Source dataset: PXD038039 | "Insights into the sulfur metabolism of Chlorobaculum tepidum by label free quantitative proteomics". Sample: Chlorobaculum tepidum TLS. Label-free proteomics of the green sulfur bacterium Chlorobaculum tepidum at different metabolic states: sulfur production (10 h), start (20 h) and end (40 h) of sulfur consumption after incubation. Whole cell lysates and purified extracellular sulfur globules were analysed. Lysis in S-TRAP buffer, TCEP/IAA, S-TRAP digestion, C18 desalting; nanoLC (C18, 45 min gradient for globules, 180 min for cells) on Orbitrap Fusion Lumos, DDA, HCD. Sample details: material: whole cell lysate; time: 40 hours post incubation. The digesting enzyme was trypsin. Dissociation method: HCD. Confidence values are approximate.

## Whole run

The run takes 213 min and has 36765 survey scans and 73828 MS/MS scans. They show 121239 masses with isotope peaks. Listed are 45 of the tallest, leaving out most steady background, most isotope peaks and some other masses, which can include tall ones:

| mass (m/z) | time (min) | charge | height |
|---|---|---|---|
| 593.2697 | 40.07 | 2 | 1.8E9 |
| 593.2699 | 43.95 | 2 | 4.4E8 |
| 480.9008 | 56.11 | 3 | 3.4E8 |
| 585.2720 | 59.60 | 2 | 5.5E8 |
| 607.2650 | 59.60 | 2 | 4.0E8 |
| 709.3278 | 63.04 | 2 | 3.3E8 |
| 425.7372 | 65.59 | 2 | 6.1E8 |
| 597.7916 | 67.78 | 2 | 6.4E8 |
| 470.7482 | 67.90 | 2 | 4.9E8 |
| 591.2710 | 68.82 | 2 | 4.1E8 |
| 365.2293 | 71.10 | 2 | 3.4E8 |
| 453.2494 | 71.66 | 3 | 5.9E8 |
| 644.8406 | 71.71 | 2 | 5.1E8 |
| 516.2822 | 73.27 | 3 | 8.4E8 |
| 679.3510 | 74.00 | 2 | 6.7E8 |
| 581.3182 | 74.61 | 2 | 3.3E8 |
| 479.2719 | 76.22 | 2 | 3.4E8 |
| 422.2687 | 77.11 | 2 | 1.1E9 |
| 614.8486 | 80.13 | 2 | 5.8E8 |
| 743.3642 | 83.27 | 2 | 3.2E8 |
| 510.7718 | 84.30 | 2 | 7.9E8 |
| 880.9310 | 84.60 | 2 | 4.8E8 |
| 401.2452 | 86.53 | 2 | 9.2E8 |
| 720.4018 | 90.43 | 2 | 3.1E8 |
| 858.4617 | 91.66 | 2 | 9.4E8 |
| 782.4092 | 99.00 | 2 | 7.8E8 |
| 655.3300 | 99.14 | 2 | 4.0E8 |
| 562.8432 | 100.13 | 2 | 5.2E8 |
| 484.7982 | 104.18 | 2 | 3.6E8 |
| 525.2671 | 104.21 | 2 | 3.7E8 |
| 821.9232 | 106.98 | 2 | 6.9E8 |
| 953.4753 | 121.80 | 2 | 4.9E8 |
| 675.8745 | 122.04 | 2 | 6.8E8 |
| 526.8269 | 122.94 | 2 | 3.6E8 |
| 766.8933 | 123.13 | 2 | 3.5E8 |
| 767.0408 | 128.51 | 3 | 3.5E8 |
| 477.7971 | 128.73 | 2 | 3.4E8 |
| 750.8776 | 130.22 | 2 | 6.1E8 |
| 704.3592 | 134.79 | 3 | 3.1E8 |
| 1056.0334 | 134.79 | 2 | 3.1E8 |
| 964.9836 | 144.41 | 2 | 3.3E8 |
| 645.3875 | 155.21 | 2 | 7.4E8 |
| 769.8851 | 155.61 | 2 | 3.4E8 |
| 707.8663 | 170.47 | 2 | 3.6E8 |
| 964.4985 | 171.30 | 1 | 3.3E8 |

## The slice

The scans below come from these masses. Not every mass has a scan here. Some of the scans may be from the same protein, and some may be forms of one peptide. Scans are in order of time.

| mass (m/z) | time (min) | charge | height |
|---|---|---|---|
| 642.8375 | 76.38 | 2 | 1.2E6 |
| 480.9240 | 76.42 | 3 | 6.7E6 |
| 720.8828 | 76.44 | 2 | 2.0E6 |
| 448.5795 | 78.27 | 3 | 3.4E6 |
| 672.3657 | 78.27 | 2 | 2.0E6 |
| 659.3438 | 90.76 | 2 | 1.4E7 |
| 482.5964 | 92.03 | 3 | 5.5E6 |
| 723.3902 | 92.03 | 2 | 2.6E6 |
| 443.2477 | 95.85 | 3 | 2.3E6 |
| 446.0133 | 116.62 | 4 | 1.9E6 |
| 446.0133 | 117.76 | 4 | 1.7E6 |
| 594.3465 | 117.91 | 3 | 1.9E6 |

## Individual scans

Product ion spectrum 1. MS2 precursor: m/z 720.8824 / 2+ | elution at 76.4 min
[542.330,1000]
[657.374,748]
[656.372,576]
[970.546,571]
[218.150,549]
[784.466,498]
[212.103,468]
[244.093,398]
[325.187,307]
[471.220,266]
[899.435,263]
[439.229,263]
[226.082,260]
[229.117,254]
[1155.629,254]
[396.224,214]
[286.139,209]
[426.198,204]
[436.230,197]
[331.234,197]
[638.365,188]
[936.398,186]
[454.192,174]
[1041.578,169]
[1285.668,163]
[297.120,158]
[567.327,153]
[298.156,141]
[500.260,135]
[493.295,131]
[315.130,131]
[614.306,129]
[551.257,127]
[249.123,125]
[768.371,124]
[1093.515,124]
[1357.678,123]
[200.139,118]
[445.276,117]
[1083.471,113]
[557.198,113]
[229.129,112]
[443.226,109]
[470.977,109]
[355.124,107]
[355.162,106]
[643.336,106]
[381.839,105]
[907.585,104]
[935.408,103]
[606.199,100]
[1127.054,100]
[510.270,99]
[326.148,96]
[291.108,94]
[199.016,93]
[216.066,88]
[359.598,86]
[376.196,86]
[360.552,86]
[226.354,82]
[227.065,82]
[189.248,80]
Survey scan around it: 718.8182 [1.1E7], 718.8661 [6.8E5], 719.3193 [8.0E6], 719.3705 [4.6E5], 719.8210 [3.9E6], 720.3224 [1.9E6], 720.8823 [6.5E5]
Peptide call: GVENAWKNPNLAK - confident, 99%
Protein: C-type cytochrome, putative (CT0188, Q8KFY2)
Ions assigned: {"200.139": "y2-H2O", "218.150": "y2", "286.139": "b3", "297.120": "ENA-H2O internal", "315.130": "ENA internal", "325.187": "PNL internal", "326.148": "NPN internal", "331.234": "y3", "396.224": "PNLA internal", "439.229": "NPNL internal", "443.226": "a5", "445.276": "y4", "454.192": "b5-NH3", "471.220": "b5", "500.260": "NAWK internal", "542.330": "y5", "656.372": "y6", "768.371": "b7-NH3", "784.466": "y7", "899.435": "b8", "970.546": "y8", "1041.578": "y9", "1155.629": "y10"}

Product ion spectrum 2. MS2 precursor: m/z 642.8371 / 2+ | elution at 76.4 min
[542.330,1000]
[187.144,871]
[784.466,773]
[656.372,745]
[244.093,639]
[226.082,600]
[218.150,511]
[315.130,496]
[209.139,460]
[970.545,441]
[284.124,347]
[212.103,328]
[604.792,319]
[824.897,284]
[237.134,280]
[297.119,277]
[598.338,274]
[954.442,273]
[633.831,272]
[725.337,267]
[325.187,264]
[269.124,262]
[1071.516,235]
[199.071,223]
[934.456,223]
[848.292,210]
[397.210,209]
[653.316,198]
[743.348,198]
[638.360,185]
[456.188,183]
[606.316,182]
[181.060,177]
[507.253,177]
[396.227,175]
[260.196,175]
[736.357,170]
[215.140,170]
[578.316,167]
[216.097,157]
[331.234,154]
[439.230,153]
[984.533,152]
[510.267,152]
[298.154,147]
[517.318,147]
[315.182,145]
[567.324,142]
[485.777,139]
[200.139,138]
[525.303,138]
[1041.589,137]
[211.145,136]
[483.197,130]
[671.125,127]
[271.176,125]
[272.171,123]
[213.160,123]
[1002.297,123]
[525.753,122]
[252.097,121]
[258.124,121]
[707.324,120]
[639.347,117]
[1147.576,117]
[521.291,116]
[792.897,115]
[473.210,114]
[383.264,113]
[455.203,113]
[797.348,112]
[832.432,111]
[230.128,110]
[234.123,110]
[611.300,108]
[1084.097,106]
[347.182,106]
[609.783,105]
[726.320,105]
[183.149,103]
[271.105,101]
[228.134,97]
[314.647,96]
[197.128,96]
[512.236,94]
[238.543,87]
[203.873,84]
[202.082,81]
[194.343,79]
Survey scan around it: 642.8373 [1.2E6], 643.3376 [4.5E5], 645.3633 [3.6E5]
Compared with scan 1, this peptide measures about 156.09 Da lighter. The peaks in common include scan 1's y2, y3, y5, y6, y7, y8 and y9. Shifted by that mass: scan 1's b5 to 315.130 (b3 here), b8 to 743.348 (b6 here).
Peptide call: ENAWKNPNLAK - confident, 99%
Protein: C-type cytochrome, putative (CT0188, Q8KFY2)
Ions assigned: {"200.139": "y2-H2O", "212.103": "NP internal", "216.097": "a2", "218.150": "y2", "226.082": "b2-H2O", "228.134": "NL internal", "230.128": "AW-CO internal", "244.093": "b2", "258.124": "AW internal", "297.119": "b3-H2O", "315.130": "b3", "315.182": "WK internal", "325.187": "PNL internal", "331.234": "y3", "396.227": "PNLA internal", "439.230": "NPNL internal", "483.197": "b4-H2O", "485.777": "y8++", "521.291": "y9++", "525.303": "y5-NH3", "525.753": "b9-NH3++", "542.330": "y5", "578.316": "y10++", "633.831": "precursor-H2O++", "639.347": "y6-NH3", "656.372": "y6", "725.337": "b6-H2O", "726.320": "b6-NH3", "743.348": "b6", "784.466": "y7", "954.442": "b8", "970.545": "y8", "1041.589": "y9"}

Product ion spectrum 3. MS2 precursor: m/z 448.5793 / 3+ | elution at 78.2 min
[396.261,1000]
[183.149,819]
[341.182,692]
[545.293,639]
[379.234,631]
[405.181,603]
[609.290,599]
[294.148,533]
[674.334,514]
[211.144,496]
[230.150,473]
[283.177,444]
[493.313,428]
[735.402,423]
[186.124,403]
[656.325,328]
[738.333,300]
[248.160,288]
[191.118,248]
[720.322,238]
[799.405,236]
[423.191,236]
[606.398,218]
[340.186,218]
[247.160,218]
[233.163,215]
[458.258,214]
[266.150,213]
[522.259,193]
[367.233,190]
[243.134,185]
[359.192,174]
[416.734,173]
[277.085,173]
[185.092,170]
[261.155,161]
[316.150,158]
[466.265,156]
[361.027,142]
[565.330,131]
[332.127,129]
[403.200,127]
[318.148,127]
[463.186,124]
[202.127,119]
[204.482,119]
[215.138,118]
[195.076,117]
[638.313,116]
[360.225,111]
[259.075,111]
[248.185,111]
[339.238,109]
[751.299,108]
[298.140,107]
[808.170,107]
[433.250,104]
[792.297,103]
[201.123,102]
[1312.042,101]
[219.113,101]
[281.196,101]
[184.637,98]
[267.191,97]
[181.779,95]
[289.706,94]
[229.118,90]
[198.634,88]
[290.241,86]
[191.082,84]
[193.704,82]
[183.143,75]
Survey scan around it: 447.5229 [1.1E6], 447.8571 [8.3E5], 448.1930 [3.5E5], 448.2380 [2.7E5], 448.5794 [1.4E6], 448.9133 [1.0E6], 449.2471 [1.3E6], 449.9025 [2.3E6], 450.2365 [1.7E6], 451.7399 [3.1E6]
Peptide call: GKPLPLESVEM(+15.99)K - confident, 99%
Protein: C-type cytochrome, putative (CT0188, Q8KFY2)
Ions assigned: {"186.124": "b2", "198.634": "b4++", "230.150": "y2-CH4SO", "247.160": "b5++", "266.150": "b3-NH3", "283.177": "b3", "294.148": "y2", "298.140": "ESV-H2O internal", "316.150": "ESV internal", "339.238": "KPL internal", "340.186": "PLE internal", "359.192": "y3-CH4SO", "379.234": "b4-NH3", "396.261": "b4", "405.181": "y3-H2O", "423.191": "y3", "458.258": "y4-CH4SO", "463.186": "SVEM(+15.99) internal", "493.313": "b5", "522.259": "y4", "545.293": "y5-CH4SO", "606.398": "b6", "609.290": "y5", "674.334": "y6-CH4SO", "720.322": "y6-H2O", "738.333": "y6"}

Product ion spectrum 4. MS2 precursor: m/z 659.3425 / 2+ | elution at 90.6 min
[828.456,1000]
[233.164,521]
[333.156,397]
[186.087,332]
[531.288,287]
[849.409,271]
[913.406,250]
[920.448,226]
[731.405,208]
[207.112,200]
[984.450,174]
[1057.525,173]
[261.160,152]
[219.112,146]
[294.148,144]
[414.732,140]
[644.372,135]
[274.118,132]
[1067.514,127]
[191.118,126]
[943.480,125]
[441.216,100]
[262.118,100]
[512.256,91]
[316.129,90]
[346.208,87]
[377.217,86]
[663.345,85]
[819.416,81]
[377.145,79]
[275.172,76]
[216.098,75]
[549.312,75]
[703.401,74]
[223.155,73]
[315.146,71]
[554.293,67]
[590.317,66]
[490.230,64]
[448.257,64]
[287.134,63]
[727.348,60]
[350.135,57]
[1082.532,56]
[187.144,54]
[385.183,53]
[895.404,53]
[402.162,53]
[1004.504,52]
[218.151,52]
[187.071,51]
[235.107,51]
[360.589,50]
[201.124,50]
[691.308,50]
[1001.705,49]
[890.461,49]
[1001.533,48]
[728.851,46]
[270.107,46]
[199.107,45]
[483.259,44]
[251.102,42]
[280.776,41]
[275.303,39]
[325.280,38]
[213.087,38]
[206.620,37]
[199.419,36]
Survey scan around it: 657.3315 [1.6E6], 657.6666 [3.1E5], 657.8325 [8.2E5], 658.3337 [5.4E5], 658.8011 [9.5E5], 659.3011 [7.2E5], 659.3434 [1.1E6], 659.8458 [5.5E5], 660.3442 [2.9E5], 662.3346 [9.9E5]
Peptide call: LFNDPSLGGAAGAK - confident, 99%
Protein: C-type cytochrome, putative (CT0188, Q8KFY2)
Ions assigned: {"201.124": "y2-NH3", "218.151": "y2", "233.164": "a2", "261.160": "b2", "275.172": "y3", "346.208": "y4", "377.145": "FND internal", "414.732": "y10++", "483.259": "PSLGGA internal", "490.230": "b4", "531.288": "y7", "644.372": "y8", "731.405": "y9", "828.456": "y10", "943.480": "y11", "1057.525": "y12", "1082.532": "b12-H2O"}
Another precursor seems to contribute: NAFAGESQAFM(+15.99)K (2+), giving b2 186.087, y2 294.148, b3 333.156, y3 441.216, y4 512.256, y6 727.348, y8 913.406, y9 984.450

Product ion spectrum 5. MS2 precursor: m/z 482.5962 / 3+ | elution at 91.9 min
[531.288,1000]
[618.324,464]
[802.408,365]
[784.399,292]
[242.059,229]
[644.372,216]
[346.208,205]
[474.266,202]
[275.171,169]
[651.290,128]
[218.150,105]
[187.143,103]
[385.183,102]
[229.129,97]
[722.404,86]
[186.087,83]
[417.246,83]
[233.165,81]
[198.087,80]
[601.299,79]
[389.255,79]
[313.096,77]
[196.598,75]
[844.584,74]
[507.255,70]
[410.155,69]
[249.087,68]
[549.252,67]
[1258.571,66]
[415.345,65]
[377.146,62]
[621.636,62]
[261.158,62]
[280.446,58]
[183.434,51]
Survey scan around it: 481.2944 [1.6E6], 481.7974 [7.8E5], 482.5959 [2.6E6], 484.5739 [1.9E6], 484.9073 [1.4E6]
Against scan 4, the neutral mass is about 128.10 Da heavier. Shared peaks include that scan's y2, y3, y4, y7 and y8. Shifted by that mass: scan 4's b2 to 389.255 (b3 here), b4 to 618.324 (b5 here).
Peptide call: KLFNDPSLGGAAGAK - confident, 99%
Protein: C-type cytochrome, putative (CT0188, Q8KFY2)
Ions assigned: {"186.087": "GGA internal", "218.150": "y2", "233.165": "LF-CO internal", "261.158": "LF internal", "275.171": "y3", "346.208": "y4", "377.146": "FND internal", "389.255": "b3", "417.246": "y5", "474.266": "y6", "531.288": "y7", "601.299": "b5-NH3", "618.324": "b5", "644.372": "y8", "784.399": "b7-H2O", "802.408": "b7"}

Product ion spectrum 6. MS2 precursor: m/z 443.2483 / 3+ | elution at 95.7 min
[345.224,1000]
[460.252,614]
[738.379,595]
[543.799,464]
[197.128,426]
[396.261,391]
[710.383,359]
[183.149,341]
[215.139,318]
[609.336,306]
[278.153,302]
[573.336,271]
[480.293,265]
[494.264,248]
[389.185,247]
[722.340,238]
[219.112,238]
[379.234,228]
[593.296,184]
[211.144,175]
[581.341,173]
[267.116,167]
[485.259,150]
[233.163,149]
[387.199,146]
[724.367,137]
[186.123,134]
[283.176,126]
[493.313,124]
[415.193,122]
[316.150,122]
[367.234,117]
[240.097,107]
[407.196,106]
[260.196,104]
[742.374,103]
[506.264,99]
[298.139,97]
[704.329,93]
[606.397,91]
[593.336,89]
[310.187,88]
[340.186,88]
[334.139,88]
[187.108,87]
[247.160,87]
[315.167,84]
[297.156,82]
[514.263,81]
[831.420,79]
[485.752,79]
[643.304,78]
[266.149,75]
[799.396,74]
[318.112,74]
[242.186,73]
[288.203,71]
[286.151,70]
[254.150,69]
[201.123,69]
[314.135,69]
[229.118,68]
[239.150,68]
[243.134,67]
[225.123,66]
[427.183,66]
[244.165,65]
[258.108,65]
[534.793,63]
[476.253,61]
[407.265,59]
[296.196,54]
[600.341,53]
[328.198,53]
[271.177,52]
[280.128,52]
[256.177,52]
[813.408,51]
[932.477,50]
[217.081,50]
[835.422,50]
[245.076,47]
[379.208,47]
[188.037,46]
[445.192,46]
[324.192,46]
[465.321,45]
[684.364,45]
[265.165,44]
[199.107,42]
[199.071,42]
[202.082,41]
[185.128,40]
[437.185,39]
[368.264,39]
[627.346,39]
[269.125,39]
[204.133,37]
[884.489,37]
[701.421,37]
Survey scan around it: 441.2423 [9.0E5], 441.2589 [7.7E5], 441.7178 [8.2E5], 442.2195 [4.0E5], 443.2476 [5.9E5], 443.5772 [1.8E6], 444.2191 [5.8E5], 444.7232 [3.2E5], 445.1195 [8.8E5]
Against scan 3, the neutral mass is about 15.99 Da lighter. Shared peaks include scan 3's b2, b3, b4, b5, b5++ and b6. Moved by the same mass: that scan's y2 to 278.153, y3 to 407.196, y4 to 506.264, y5 to 593.296, y6 to 722.340.
Peptide call: GKPLPLESVEMK - confident, 99%
Protein: C-type cytochrome, putative (CT0188, Q8KFY2)
Ions assigned: {"186.123": "b2", "247.160": "b5++", "265.165": "b3-H2O", "266.149": "b3-NH3", "278.153": "y2", "283.176": "b3", "298.139": "ESV-H2O internal", "316.150": "ESV internal", "340.186": "PLE internal", "368.264": "a4", "379.234": "b4-NH3", "389.185": "y3-H2O", "396.261": "b4", "407.196": "y3", "445.192": "ESVE internal", "465.321": "a5", "493.313": "b5", "506.264": "y4", "593.296": "y5", "606.397": "b6", "627.346": "y11-NH3++", "704.329": "y6-H2O", "722.340": "y6", "835.422": "y7", "932.477": "y8"}

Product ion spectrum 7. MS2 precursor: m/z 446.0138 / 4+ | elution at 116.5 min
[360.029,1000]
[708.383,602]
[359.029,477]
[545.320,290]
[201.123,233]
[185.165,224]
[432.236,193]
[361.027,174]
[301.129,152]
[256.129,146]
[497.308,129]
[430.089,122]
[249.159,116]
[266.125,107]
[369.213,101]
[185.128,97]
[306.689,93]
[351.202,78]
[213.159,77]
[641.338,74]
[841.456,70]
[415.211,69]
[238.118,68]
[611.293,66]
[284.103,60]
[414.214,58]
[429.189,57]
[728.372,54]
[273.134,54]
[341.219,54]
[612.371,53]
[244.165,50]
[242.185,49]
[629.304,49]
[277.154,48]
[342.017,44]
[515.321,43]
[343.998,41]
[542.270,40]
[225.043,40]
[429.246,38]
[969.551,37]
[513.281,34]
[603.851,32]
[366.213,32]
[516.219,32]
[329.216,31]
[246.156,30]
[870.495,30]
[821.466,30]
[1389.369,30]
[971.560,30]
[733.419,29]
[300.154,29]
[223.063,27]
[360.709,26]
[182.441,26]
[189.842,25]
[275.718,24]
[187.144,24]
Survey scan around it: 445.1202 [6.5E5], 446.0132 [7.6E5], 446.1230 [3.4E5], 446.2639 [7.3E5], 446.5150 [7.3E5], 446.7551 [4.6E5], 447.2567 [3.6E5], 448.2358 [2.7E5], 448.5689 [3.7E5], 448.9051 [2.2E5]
Peptide call: SLVLYHQSLKPASIKP - fairly confident, 90%
Protein: C-type cytochrome, putative (CT0188, Q8KFY2)
Ions assigned: {"201.123": "b2", "244.165": "y2", "249.159": "y5-H2O++", "306.689": "y6++", "497.308": "y5-H2O", "515.321": "y5", "612.371": "y6", "841.456": "b7"}

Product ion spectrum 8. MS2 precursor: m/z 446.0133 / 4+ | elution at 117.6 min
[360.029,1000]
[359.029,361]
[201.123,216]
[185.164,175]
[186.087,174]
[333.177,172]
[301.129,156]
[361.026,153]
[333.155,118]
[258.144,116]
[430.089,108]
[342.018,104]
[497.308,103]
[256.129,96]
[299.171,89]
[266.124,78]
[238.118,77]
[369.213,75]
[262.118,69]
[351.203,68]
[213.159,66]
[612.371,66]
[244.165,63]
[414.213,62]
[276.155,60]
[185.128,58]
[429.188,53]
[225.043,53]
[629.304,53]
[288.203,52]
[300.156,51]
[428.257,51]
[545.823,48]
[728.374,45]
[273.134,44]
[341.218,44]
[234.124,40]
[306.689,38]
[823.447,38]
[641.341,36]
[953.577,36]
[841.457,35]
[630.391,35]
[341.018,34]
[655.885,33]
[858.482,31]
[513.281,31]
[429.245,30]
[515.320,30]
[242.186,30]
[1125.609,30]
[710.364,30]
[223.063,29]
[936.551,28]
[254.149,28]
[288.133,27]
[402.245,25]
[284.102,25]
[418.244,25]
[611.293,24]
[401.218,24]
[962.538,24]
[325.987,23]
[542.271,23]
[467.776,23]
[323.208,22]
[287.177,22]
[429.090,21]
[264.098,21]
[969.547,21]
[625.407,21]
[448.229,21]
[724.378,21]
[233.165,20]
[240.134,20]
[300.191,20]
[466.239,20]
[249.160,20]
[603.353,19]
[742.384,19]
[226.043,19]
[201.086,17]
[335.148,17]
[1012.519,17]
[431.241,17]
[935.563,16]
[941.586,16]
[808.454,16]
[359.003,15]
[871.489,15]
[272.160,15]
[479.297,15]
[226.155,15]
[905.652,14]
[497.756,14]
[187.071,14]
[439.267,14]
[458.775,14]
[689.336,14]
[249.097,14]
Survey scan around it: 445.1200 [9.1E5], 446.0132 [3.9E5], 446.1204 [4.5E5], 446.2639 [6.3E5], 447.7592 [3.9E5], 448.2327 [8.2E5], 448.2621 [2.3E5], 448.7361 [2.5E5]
The same precursor as scan 7. Shared peaks include scan 7's b2, b7, y2, y5, y6 and y6++.
Peptide call: SLVLYHQSLKPASIKP - fairly confident, 90%
Protein: C-type cytochrome, putative (CT0188, Q8KFY2)
Ions assigned: {"201.123": "b2", "226.155": "y2-H2O", "244.165": "y2", "249.160": "y5-H2O++", "300.191": "b3", "306.689": "y6++", "497.308": "y5-H2O", "515.320": "y5", "603.353": "y11++", "612.371": "y6", "823.447": "b7-H2O", "841.457": "b7"}

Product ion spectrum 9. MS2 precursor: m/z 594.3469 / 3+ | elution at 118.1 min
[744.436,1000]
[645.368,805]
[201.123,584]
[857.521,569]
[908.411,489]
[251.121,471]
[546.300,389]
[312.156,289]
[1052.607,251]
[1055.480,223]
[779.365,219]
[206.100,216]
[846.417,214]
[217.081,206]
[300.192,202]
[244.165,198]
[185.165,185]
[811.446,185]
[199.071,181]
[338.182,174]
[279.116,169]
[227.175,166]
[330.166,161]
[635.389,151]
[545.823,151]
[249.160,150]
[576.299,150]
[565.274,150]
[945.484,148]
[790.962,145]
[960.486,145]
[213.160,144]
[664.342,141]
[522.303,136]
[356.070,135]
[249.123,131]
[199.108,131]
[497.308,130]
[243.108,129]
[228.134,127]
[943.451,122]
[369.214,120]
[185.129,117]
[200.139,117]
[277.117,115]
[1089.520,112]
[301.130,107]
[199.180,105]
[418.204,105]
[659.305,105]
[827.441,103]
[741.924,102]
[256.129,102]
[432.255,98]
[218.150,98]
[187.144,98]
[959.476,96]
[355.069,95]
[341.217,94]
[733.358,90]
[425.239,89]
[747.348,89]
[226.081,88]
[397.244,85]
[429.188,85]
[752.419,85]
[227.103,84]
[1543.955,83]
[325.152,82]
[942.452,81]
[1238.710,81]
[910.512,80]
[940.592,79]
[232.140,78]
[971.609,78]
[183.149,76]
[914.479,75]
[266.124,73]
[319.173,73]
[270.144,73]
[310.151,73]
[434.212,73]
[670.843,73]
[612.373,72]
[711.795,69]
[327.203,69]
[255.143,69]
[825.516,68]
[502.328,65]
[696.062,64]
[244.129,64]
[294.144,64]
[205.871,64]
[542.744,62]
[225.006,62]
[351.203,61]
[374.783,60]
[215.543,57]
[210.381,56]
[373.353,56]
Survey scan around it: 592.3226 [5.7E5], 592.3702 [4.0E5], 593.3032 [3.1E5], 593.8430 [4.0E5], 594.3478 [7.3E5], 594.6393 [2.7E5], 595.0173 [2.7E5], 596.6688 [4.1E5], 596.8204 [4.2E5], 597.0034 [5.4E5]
The same neutral mass as scan 8, at another charge. Shared peaks include scan 8's b2, b3, y2 and y6.
Peptide call: SLVLYHQSLKPASIKP - fairly confident, 90%
Protein: C-type cytochrome, putative (CT0188, Q8KFY2)
Ions assigned: {"201.123": "b2", "244.165": "y2", "249.160": "y5-H2O++", "300.192": "b3", "497.308": "y5-H2O", "612.373": "y6", "790.962": "y14++"}
Another precursor seems to contribute: ESIIVVNLSGR (2+), giving b2 217.081, y2 232.140, y3 319.173, b3 330.166, y4 432.255, y5 546.300, y6 645.368, y7 744.436, y8 857.521

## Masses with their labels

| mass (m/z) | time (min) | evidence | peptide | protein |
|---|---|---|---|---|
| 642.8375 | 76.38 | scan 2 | ENAWKNPNLAK | C-type cytochrome, putative (Q8KFY2) |
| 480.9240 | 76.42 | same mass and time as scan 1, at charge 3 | GVENAWKNPNLAK | C-type cytochrome, putative (Q8KFY2) |
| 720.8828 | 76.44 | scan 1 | GVENAWKNPNLAK | C-type cytochrome, putative (Q8KFY2) |
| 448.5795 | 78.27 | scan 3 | GKPLPLESVEM(+15.99)K | C-type cytochrome, putative (Q8KFY2) |
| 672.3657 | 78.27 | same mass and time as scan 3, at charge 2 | GKPLPLESVEM(+15.99)K | C-type cytochrome, putative (Q8KFY2) |
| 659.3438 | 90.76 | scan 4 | LFNDPSLGGAAGAK | C-type cytochrome, putative (Q8KFY2) |
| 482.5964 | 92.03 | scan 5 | KLFNDPSLGGAAGAK | C-type cytochrome, putative (Q8KFY2) |
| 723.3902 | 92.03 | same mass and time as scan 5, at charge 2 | KLFNDPSLGGAAGAK | C-type cytochrome, putative (Q8KFY2) |
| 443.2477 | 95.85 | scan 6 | GKPLPLESVEMK | C-type cytochrome, putative (Q8KFY2) |
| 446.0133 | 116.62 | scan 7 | SLVLYHQSLKPASIKP | C-type cytochrome, putative (Q8KFY2) |
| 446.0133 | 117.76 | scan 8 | SLVLYHQSLKPASIKP | C-type cytochrome, putative (Q8KFY2) |
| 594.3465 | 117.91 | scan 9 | SLVLYHQSLKPASIKP | C-type cytochrome, putative (Q8KFY2) |

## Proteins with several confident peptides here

- Scans 1, 2, 3, 4, 5, 6, 7, 8 and 9: 6 peptides of C-type cytochrome, putative (CT0188, Q8KFY2). These scans cover residues 66-80, 91-103 and 115-142 of its 142 residues.